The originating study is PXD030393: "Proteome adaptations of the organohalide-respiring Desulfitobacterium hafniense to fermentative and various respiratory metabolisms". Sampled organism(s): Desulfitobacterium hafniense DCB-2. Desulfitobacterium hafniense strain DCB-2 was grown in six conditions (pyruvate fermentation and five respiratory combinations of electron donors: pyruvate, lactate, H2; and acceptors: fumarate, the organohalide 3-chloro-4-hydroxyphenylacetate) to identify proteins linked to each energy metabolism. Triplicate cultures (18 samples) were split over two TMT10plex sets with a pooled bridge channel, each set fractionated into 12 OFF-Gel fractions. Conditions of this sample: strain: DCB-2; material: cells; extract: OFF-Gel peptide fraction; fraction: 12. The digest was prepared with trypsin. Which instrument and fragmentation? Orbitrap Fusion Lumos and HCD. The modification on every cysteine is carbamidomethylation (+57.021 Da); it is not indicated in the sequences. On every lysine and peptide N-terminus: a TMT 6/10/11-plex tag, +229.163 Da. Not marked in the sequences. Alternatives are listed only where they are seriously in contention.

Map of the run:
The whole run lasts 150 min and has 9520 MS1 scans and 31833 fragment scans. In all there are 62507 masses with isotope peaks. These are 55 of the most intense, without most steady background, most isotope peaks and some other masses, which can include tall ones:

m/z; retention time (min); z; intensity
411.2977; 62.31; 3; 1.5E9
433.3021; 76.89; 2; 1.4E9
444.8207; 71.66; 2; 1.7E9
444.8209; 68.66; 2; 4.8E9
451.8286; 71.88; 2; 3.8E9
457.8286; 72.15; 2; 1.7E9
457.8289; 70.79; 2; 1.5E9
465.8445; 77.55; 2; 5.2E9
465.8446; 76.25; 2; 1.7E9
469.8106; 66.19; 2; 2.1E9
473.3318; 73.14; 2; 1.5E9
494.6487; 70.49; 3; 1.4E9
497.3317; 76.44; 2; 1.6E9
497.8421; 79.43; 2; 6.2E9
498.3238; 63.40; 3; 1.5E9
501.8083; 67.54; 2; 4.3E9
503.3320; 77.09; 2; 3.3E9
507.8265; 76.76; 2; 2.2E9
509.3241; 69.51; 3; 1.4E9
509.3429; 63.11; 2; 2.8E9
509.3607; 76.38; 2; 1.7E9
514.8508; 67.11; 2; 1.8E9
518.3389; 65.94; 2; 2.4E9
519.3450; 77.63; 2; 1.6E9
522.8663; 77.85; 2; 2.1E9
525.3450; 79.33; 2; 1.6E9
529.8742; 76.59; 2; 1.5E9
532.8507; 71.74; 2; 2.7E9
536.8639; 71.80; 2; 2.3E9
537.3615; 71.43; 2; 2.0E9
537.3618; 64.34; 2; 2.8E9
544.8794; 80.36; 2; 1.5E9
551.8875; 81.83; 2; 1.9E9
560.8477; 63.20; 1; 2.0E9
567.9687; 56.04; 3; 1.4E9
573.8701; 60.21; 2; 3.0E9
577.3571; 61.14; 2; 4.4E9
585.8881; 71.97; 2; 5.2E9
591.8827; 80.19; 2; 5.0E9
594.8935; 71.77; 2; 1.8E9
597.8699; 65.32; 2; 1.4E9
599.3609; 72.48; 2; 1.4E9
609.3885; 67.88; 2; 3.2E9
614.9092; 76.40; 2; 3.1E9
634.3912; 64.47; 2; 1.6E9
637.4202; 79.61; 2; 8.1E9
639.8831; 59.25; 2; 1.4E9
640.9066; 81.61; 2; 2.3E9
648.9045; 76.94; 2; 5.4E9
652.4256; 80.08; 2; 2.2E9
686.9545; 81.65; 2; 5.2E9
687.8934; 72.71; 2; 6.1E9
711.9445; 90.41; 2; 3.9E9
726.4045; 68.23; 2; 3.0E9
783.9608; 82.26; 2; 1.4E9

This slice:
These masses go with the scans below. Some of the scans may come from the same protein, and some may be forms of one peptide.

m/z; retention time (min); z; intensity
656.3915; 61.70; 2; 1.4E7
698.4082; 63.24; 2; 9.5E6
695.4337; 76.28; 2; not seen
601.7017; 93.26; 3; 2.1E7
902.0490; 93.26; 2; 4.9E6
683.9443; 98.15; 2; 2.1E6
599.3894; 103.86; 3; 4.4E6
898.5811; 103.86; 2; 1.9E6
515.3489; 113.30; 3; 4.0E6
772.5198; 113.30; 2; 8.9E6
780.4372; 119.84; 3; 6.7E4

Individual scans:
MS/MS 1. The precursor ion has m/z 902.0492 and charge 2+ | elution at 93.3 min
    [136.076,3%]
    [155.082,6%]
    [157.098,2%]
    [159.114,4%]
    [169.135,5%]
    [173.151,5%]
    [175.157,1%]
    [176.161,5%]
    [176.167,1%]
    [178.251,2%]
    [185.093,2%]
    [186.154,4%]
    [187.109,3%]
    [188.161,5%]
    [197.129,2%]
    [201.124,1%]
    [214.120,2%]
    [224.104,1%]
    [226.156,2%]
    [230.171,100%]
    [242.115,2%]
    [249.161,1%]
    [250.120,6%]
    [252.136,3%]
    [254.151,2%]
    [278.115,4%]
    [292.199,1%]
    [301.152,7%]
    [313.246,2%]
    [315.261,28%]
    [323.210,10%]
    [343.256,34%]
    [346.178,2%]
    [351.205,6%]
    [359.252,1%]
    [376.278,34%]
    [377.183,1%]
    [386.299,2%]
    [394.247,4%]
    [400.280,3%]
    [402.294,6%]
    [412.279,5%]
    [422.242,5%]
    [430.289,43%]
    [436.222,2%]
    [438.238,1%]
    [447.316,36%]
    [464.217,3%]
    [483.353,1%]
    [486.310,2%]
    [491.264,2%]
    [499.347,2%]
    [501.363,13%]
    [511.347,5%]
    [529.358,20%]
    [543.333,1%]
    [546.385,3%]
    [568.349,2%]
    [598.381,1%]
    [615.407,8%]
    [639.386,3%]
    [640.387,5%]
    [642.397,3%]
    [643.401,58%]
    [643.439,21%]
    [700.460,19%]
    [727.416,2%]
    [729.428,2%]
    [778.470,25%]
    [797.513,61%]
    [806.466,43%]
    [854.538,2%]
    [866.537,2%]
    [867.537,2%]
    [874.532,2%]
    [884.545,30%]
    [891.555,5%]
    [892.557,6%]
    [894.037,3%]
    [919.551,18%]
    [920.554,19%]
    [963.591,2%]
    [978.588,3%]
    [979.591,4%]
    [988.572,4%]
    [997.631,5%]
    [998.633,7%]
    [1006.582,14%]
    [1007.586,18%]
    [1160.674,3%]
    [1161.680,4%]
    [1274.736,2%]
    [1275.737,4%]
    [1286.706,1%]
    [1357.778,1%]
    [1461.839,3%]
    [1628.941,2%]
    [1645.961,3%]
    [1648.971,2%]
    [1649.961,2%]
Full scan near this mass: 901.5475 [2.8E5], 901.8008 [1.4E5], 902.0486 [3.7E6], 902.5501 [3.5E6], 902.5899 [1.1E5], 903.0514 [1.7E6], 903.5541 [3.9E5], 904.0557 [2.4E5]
Peak labels:
136.076 immonium Y
155.082 int. PG
157.098 int. SP-28
159.114 int. SV-28
169.135 int. PV-28
185.093 int. SP
187.109 int. SV
197.129 int. PV
201.124 int. IS
214.120 int. VN
224.104 int. SPG-18
230.171 cleaved tag
242.115 int. SPG
250.120 int. NY-28
252.136 int. PGP
254.151 int. GPV
278.115 int. NY
301.152 int. SVN
315.261 a1
343.256 b1
351.205 int. PGPV
359.252 y1-17
376.278 y1
377.183 int. VNY
402.294 a2
412.279 b2-18
422.242 int. PGPVA
430.289 b2
447.316 y2
464.217 int. SVNY
501.363 a3
511.347 b3-18
529.358 b3
546.385 y3
615.407 a4
643.401 b4
643.439 y4
700.460 y5
778.470 a5
797.513 y6
806.466 b5
866.537 y7-18
884.545 y7
891.555 a6
919.551 b6
920.554 b6 isotope
978.588 a7
979.591 a7 isotope
988.572 b7-18
997.631 y8
1006.582 b7
1007.586 b7 isotope
1274.736 y10
Top hit: ISVNYISPGPVAK [very strong]
Source protein: Citrate lyase alpha chain (Dhaf_4206, B8FTX1)

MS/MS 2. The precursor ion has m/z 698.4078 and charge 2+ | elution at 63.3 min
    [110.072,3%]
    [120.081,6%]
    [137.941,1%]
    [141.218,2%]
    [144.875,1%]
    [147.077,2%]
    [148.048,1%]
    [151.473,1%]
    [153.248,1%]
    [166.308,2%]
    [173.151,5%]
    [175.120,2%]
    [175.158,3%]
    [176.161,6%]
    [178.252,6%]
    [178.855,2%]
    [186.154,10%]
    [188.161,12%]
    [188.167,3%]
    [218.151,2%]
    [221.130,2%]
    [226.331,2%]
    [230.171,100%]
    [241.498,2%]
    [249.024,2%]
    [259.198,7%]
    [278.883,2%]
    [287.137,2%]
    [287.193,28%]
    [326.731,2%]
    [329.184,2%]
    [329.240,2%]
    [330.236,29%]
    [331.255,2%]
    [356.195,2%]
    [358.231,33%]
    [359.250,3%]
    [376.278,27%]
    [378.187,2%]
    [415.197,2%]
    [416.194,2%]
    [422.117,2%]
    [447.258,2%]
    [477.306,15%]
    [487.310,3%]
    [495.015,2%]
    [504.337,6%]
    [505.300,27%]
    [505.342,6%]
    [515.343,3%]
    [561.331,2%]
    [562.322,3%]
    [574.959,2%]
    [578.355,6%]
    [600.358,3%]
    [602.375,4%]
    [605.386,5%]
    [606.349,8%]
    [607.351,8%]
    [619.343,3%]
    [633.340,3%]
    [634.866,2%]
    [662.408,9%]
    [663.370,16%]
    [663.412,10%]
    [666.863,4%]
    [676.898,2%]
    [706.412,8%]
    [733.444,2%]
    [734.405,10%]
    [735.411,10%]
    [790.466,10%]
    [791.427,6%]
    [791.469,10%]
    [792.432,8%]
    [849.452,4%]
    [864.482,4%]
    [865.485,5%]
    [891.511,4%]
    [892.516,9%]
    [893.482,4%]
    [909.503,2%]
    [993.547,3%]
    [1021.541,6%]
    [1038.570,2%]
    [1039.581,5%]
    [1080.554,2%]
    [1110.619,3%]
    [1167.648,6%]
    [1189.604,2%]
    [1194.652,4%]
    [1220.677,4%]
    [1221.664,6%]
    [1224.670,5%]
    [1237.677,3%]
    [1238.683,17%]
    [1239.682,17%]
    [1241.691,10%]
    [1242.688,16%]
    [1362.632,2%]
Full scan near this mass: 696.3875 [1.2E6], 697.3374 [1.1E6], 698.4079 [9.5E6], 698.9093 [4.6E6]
Peak labels:
120.081 immonium F
230.171 cleaved tag
259.198 a1
287.137 int. GTQ
287.193 b1
330.236 a2
358.231 b2
359.250 y1-17
376.278 y1
477.306 a3
487.310 y2-17
504.337 y2
505.300 b3
578.355 a4
605.386 y3
606.349 b4
662.408 y4
663.370 b5
706.412 a6
733.444 y5
734.405 b6
790.466 y6
791.427 b7
791.469 y6 isotope
891.511 y7
Top hit: GAFTGAGTQK [very strong]
Source protein: Stage 0 sporulation protein A homolog (Dhaf_4674, B8FXS0)

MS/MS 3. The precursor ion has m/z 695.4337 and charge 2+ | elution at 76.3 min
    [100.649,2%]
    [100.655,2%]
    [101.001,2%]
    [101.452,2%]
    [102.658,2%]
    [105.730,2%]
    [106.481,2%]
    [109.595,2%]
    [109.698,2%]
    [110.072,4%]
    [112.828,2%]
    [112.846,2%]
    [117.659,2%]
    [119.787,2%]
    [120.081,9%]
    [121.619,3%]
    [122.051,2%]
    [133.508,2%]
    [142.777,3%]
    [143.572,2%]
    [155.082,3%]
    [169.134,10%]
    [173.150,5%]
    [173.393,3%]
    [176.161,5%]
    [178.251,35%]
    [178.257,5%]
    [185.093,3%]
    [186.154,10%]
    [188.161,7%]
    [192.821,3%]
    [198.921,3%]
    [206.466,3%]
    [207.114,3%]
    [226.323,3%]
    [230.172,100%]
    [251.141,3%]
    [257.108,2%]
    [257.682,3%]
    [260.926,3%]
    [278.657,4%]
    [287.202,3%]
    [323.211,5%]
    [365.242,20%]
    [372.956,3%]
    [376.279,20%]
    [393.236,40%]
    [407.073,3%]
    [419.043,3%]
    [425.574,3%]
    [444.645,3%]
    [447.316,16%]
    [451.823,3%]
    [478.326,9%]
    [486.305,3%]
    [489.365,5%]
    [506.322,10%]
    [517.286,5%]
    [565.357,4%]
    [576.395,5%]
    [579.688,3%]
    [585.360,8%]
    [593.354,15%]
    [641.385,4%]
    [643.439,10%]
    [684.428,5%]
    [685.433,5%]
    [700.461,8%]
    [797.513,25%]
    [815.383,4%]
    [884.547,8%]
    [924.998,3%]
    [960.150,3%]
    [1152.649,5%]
Compared with scan 1, this peptide measures about 413.23 Da lighter. The peaks in common include scan 1's y1, y2, y4, y5, y6 and y7. Moved by the same mass: that scan's b5 to 393.236 (b1 here), b6 to 506.322 (b2 here), b7 to 593.354 (b3 here).
Peak labels:
230.172 cleaved tag
365.242 a1
376.279 y1
393.236 b1
447.316 y2
478.326 a2
506.322 b2
565.357 a3
593.354 b3
643.439 y4
700.461 y5
797.513 y6
884.547 y7
Top hit: YISPGPVAK [very strong]
Source protein: Citrate lyase alpha chain (Dhaf_4206, B8FTX1)

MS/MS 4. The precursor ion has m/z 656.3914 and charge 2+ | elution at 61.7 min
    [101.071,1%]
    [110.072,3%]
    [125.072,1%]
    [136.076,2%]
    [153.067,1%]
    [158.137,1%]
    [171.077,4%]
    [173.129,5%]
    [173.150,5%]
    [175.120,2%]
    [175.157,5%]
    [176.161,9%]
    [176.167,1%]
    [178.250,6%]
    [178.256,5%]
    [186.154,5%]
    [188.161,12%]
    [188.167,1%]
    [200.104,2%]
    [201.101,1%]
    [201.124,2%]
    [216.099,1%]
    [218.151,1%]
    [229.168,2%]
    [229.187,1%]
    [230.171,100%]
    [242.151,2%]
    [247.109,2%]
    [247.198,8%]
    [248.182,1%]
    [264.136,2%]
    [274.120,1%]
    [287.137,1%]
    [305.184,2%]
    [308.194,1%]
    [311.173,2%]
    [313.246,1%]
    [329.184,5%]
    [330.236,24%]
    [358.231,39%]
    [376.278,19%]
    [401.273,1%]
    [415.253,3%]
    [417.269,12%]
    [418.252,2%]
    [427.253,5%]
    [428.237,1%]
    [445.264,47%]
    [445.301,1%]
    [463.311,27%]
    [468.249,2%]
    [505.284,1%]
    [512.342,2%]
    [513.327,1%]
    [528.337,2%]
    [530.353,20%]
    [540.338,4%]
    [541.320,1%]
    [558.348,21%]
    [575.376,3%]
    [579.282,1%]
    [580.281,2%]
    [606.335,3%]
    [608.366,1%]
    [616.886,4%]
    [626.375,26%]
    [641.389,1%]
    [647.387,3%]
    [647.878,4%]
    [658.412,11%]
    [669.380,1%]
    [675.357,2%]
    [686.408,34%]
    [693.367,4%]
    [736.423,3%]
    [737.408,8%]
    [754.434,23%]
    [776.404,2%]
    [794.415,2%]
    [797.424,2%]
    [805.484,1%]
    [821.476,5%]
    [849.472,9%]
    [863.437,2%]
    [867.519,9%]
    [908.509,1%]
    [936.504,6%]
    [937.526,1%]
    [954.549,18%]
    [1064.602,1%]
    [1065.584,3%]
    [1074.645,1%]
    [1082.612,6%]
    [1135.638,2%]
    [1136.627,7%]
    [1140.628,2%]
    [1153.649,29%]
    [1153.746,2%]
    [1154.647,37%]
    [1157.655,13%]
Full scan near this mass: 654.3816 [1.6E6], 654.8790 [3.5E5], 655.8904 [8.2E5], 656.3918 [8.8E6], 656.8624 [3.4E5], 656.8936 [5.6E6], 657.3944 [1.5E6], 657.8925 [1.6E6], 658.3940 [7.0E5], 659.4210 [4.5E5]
Peak labels:
101.071 immonium Q
136.076 immonium Y
173.129 int. SI-28
201.124 int. SI
230.171 cleaved tag
242.151 int. IQ
311.173 int. SIQ-18
329.184 int. SIQ
330.236 a1
358.231 b1
376.278 y1
417.269 a2
427.253 b2-18
428.237 b2-17
445.264 b2
445.301 y2-18
463.311 y2
530.353 a3
540.338 b3-18
541.320 b3-17
558.348 b3
608.366 y3-18
626.375 y3
647.387 p-18^2+
647.878 p-17^2+
658.412 a4
669.380 b4-17
686.408 b4
736.423 y4-18
737.408 y4-17
754.434 y4
821.476 a5
849.472 b5
867.519 y5
908.509 a6
936.504 b6
937.526 y6-17
954.549 y6
Top hit: QSIQYSK [very strong]
Source protein: Major facilitator superfamily MFS_1 (Dhaf_0817, B8FWZ4)

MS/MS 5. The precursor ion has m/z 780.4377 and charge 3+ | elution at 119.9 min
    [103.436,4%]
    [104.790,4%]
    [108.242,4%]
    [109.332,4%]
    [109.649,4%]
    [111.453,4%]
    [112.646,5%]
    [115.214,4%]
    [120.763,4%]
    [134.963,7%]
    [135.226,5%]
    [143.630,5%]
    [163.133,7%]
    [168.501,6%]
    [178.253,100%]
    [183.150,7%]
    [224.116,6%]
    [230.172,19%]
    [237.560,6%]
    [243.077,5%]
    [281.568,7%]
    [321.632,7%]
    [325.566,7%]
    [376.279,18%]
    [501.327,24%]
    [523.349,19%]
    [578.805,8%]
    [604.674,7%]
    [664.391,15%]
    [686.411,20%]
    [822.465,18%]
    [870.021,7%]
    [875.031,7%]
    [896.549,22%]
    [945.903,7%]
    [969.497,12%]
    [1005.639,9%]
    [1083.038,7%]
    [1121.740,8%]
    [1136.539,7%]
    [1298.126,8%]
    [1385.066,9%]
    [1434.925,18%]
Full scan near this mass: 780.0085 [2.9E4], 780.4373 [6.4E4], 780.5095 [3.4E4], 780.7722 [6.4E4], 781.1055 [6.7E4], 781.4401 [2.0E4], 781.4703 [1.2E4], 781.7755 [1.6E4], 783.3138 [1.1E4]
Peak labels:
230.172 cleaved tag
376.279 y1
501.327 b3
523.349 y2
664.391 b4
686.411 y3
822.465 b6
896.549 y5
969.497 b7
Top hit: SLAYTGM[Oxidation]LTM[Oxidation]LPLYFK [very strong]
Source protein: Major facilitator superfamily MFS_1 (Dhaf_0817, B8FWZ4)

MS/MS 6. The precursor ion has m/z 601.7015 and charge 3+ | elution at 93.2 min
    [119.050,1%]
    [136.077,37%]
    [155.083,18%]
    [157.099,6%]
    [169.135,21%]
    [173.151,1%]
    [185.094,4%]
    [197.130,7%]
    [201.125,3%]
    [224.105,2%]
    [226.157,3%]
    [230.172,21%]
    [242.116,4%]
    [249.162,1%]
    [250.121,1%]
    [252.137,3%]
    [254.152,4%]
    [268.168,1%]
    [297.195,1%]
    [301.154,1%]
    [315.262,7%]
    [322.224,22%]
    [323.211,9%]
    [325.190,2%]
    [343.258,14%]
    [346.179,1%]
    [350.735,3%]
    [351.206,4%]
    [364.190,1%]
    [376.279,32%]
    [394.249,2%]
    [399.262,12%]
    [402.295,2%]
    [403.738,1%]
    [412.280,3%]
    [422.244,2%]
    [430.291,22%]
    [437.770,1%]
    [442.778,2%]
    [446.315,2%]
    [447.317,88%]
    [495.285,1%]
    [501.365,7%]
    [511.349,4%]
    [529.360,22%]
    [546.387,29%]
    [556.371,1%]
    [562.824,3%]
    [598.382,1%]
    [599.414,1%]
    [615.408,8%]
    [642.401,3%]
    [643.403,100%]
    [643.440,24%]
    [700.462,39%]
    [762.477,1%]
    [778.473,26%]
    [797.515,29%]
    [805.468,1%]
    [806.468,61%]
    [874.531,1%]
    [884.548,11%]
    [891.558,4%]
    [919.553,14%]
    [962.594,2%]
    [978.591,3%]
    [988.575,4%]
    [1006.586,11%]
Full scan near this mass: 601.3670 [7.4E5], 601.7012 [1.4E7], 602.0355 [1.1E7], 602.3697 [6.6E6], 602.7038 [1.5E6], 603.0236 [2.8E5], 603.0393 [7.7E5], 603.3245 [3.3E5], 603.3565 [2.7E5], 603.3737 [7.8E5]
Same neutral mass as scan 1, at another charge and at about the same time. Shared peaks include scan 1's b7, y1, y2, y3, y4, y5, y6 and y7.
Peak labels:
136.077 immonium Y
155.083 int. PG
157.099 int. SP-28
169.135 int. PV-28
185.094 int. SP
197.130 int. PV
201.125 int. IS
224.105 int. SPG-18
230.172 cleaved tag
242.116 int. SPG
252.137 int. PGP
254.152 int. GPV
268.168 int. PVA
301.154 int. SVN
315.262 a1
322.224 y4^2+
325.190 int. GPVA
343.258 b1
346.179 int. YIS-18
350.735 y5^2+
351.206 int. PGPV
364.190 int. YIS
376.279 y1
399.262 y6^2+
402.295 a2
412.280 b2-18
422.244 int. PGPVA
430.291 b2
442.778 y7^2+
447.317 y2
501.365 a3
511.349 b3-18
529.360 b3
546.387 y3
615.408 a4
643.403 b4
643.440 y4
700.462 y5
778.473 a5
797.515 y6
806.468 b5
884.548 y7
891.558 a6
919.553 b6
978.591 a7
988.575 b7-18
1006.586 b7
Top hit: ISVNYISPGPVAK [very strong]
Source protein: Citrate lyase alpha chain (Dhaf_4206, B8FTX1)

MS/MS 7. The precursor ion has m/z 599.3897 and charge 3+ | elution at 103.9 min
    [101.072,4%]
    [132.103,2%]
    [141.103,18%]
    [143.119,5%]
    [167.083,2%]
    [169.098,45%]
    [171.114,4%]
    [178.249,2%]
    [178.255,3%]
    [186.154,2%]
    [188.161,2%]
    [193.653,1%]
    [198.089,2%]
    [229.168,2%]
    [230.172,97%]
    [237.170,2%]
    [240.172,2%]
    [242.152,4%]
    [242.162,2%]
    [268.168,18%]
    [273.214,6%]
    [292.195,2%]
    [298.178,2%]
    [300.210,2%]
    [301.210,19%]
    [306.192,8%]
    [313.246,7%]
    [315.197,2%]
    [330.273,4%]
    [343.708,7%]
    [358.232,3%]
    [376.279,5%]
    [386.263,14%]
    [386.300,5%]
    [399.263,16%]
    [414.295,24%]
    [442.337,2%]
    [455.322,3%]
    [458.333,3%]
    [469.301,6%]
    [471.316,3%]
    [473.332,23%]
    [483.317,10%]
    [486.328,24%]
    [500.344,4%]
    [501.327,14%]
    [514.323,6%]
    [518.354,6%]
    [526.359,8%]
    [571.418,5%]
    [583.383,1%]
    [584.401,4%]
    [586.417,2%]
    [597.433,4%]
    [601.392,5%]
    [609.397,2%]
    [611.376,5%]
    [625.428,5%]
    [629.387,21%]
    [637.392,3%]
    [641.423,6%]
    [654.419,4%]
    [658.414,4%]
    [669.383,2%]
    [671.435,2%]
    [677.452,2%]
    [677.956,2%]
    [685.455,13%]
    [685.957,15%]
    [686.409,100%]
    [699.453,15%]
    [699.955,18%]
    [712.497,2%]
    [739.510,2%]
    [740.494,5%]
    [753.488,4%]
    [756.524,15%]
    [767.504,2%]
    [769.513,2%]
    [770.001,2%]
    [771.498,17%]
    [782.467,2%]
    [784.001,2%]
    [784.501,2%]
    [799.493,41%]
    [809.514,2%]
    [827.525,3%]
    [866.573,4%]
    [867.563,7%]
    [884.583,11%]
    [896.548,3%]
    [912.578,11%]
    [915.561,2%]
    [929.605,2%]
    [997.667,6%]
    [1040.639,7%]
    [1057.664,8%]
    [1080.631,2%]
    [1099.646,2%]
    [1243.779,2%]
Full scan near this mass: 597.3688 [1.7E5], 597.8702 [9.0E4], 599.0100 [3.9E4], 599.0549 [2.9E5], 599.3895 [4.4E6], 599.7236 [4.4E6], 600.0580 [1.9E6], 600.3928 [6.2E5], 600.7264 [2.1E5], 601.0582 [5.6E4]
Peak labels:
101.072 immonium Q
132.103 y1
141.103 int. PA-28
143.119 int. GL-28
169.098 int. PA
171.114 int. GL
230.172 cleaved tag
242.152 int. LQ
268.168 int. PAV
273.214 a1
301.210 b1
386.300 a2
399.263 y4
414.295 b2
455.322 int. KP
458.333 int. QK-28
473.332 a3
483.317 b3-18
486.328 int. QK
501.327 b3
526.359 int. KPA
583.383 int. QKP
601.392 a4
611.376 b4-18
625.428 int. KPAV
629.387 b4
654.419 int. QKPA
658.414 a5
669.383 b5-17
686.409 b5
699.453 b9^2+
699.955 b9^2+ isotope
712.497 int. LLQK
756.524 y5
771.498 a6
782.467 b6-17
799.493 b6
867.563 y6-17
884.583 y6
912.578 b7
997.667 y7
1040.639 b8
Top hit: AISQGLLQKPAVL [very strong]
Source protein: Citrate lyase alpha chain (Dhaf_4206, B8FTX1)

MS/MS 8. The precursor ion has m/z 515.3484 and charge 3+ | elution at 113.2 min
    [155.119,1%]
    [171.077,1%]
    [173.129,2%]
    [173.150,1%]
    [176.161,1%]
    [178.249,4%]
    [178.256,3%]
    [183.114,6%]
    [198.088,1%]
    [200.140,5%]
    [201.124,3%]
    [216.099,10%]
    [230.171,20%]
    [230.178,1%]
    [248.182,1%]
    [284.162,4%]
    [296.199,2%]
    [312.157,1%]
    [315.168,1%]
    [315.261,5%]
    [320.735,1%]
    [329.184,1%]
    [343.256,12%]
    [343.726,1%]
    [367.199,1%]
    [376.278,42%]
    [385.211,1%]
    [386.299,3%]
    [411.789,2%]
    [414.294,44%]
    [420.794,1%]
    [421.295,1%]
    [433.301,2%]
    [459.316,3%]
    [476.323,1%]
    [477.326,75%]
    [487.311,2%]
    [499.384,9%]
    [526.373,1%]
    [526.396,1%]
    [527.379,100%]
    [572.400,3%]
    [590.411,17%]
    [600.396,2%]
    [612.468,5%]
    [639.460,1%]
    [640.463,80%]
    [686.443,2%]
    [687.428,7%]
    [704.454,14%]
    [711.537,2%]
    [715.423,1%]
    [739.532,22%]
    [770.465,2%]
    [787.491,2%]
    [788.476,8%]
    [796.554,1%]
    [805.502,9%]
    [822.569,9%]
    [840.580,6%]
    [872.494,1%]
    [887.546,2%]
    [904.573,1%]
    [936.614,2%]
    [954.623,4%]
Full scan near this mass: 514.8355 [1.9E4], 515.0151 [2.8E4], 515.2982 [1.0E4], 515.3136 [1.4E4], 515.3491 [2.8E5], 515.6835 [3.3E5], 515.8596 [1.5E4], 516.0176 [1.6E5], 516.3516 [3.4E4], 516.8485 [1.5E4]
Peak labels:
173.129 int. VT-28
183.114 int. VT-18
198.088 int. TN-18
201.124 int. VT
216.099 int. TN
230.171 cleaved tag
315.168 int. VTN
315.261 a1
329.184 int. TNL
343.256 b1
343.726 y4-18^2+
376.278 y1
386.299 a2
414.294 b2
459.316 y2-18
477.326 y2
499.384 a3
527.379 b3
572.400 y3-18
590.411 y3
612.468 a4
640.463 b4
686.443 y4-18
687.428 y4-17
704.454 y4
711.537 a5
739.532 b5
787.491 y5-18
788.476 y5-17
805.502 y5
822.569 b6-18
840.580 b6
887.546 y6-17
904.573 y6
936.614 b7-18
954.623 b7
Top hit: IAIIVTNLTK [very strong]
Source protein: Citrate lyase alpha chain (Dhaf_4206, B8FTX1)

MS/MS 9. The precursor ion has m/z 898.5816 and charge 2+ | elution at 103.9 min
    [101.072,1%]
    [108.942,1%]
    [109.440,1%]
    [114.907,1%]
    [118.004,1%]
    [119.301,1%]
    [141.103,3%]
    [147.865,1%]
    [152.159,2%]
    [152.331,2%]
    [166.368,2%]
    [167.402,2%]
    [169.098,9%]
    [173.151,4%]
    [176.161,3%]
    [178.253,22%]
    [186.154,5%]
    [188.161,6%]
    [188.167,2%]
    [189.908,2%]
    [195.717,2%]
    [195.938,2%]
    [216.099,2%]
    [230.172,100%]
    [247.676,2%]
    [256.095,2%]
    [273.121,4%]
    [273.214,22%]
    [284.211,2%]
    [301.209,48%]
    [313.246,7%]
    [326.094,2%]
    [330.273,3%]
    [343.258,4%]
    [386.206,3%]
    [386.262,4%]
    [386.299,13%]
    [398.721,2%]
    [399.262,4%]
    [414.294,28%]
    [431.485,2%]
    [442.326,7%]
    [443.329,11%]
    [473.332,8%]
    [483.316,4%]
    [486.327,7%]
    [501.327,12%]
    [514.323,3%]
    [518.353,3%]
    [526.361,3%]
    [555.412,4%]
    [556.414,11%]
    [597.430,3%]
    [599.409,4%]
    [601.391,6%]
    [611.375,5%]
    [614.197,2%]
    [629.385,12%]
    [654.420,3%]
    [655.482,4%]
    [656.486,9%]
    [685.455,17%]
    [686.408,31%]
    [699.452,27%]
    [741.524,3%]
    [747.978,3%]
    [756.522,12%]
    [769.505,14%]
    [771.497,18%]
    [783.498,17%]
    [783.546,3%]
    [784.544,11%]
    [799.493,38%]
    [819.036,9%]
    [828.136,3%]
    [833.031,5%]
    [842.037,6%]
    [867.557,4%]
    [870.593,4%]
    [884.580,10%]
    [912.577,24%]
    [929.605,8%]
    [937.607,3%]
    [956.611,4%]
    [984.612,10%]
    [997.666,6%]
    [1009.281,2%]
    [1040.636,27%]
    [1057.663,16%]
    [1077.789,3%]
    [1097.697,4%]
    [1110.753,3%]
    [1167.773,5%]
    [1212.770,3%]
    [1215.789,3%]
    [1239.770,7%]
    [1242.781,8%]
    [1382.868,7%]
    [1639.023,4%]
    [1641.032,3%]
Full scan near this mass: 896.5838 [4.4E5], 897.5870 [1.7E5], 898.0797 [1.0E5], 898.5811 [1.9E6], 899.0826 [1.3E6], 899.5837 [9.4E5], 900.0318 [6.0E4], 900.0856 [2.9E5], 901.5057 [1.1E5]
Same neutral mass as scan 7, in a different charge state and at about the same time. The peaks in common include that scan's b6, b7, b8, b9^2+, y4, y5, y6 and y7.
Peak labels:
101.072 immonium Q
141.103 int. PA-28
169.098 int. PA
216.099 int. SQ
230.172 cleaved tag
273.121 int. SQG
273.214 a1
301.209 b1
386.206 int. ISQG
386.299 a2
399.262 y4
414.294 b2
473.332 a3
483.316 b3-18
486.327 int. QK
501.327 b3
526.361 int. KPA
599.409 int. LQK
601.391 a4
611.375 b4-18
629.385 b4
654.420 int. QKPA
686.408 b5
699.452 b9^2+
747.978 b10^2+
756.522 y5
771.497 a6
783.498 b11^2+
799.493 b6
833.031 b12^2+
867.557 y6-17
884.580 y6
912.577 b7
997.666 y7
1040.636 b8
1110.753 y8
1167.773 y9
1382.868 y11
Top hit: AISQGLLQKPAVL [very strong]
Source protein: Citrate lyase alpha chain (Dhaf_4206, B8FTX1)

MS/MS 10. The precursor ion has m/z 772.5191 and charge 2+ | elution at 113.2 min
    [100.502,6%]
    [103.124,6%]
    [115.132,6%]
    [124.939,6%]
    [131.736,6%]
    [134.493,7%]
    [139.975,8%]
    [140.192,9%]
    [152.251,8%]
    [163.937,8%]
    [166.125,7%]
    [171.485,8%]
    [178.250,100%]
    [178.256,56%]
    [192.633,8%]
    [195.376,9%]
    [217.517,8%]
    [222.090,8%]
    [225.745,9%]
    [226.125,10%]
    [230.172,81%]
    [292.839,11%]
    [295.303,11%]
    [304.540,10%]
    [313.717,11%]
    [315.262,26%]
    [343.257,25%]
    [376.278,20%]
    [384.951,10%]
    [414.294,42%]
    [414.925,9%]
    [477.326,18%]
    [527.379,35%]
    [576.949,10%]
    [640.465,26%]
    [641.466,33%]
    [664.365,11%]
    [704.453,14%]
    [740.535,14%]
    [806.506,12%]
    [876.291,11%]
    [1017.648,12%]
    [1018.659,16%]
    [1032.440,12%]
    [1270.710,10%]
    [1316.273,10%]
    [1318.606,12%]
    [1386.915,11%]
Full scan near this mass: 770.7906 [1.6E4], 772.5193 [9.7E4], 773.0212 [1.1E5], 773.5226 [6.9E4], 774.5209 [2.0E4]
The same neutral mass as scan 8, at another charge and at about the same time. The peaks in common include scan 8's b1, b2, b3, b4, y1, y2 and y4.
Peak labels:
230.172 cleaved tag
315.262 a1
343.257 b1
376.278 y1
414.294 b2
477.326 y2
527.379 b3
640.465 b4
704.453 y4
1017.648 y7
Top hit: IAIIVTNLTK [very strong]
Source protein: Citrate lyase alpha chain (Dhaf_4206, B8FTX1)

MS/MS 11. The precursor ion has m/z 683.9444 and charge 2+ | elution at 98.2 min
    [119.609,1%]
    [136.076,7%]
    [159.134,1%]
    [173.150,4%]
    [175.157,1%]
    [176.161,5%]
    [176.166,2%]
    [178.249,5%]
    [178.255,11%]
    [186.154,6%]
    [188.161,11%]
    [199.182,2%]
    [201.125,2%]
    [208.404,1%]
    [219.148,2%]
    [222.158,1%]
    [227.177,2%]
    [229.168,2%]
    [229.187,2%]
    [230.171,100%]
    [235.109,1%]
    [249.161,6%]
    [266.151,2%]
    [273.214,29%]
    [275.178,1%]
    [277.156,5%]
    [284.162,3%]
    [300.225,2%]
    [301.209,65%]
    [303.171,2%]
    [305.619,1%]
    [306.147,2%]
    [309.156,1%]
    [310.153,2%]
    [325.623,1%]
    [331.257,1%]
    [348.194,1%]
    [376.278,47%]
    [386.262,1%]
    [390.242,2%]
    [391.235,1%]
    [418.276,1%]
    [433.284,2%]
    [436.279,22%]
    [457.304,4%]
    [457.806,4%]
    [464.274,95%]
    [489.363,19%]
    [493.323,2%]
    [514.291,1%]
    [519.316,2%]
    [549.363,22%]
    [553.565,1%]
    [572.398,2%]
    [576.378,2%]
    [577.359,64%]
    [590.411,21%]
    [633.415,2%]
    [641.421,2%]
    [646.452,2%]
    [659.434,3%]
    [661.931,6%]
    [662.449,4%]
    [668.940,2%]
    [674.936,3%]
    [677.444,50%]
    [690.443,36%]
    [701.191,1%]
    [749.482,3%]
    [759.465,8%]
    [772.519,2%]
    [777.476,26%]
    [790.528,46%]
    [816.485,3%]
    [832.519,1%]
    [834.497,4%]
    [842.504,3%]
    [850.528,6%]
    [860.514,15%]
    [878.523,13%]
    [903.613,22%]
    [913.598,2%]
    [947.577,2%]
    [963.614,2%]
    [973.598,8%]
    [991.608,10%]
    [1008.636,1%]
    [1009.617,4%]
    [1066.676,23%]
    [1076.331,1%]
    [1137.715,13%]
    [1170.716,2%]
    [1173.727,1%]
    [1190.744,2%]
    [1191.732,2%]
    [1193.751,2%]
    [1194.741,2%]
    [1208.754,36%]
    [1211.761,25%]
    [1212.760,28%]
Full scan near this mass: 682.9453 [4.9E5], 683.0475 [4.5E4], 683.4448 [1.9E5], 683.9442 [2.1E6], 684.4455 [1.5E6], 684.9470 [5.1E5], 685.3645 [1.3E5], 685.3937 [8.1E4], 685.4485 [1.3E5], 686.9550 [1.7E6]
Peak labels:
136.076 immonium Y
199.182 int. IL-28
201.125 int. LS
227.177 int. IL
230.171 cleaved tag
249.161 int. YI-28
273.214 a1
277.156 int. YI
301.209 b1
376.278 y1
390.242 int. YIL
436.279 a2
464.274 b2
489.363 y2
549.363 a3
572.398 y3-18
577.359 b3
590.411 y3
659.434 y4-18
662.449 a4
674.936 p-18^2+
677.444 y4
690.443 b4
749.482 a5
759.465 b5-18
772.519 y5-18
777.476 b5
790.528 y5
850.528 a6
860.514 b6-18
878.523 b6
903.613 y6
963.614 a7
973.598 b7-18
991.608 b7
1066.676 y7
Top hit: AYILSTLK [very strong]
Source protein: Stage 0 sporulation protein A homolog (Dhaf_4674, B8FXS0)

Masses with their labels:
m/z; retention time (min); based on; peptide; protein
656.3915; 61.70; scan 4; QSIQYSK; Major facilitator superfamily MFS_1 (B8FWZ4)
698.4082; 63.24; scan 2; GAFTGAGTQK; Stage 0 sporulation protein A homolog (B8FXS0)
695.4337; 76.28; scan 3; YISPGPVAK; Citrate lyase alpha chain (B8FTX1)
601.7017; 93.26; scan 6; ISVNYISPGPVAK; Citrate lyase alpha chain (B8FTX1)
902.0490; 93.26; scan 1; ISVNYISPGPVAK; Citrate lyase alpha chain (B8FTX1)
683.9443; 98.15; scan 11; AYILSTLK; Stage 0 sporulation protein A homolog (B8FXS0)
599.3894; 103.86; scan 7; AISQGLLQKPAVL; Citrate lyase alpha chain (B8FTX1)
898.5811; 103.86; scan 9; AISQGLLQKPAVL; Citrate lyase alpha chain (B8FTX1)
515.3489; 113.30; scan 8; IAIIVTNLTK; Citrate lyase alpha chain (B8FTX1)
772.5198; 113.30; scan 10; IAIIVTNLTK; Citrate lyase alpha chain (B8FTX1)
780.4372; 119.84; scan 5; SLAYTGM[Oxidation]LTM[Oxidation]LPLYFK; Major facilitator superfamily MFS_1 (B8FWZ4)

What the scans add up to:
- Scans 1, 3, 6, 7, 8, 9 and 10: 4 peptides of Citrate lyase alpha chain (Dhaf_4206, B8FTX1). These scans cover residues 126-151 and 414-423 of its 518 residues.
- Scans 2 and 11: 2 peptides of Stage 0 sporulation protein A homolog (Dhaf_4674, B8FXS0). These scans cover residues 220-229 and 425-432 of its 463 residues.
- Scans 4 and 5: 2 peptides of Major facilitator superfamily MFS_1 (Dhaf_0817, B8FWZ4). These scans cover residues 12-18 and 230-245 of its 401 residues.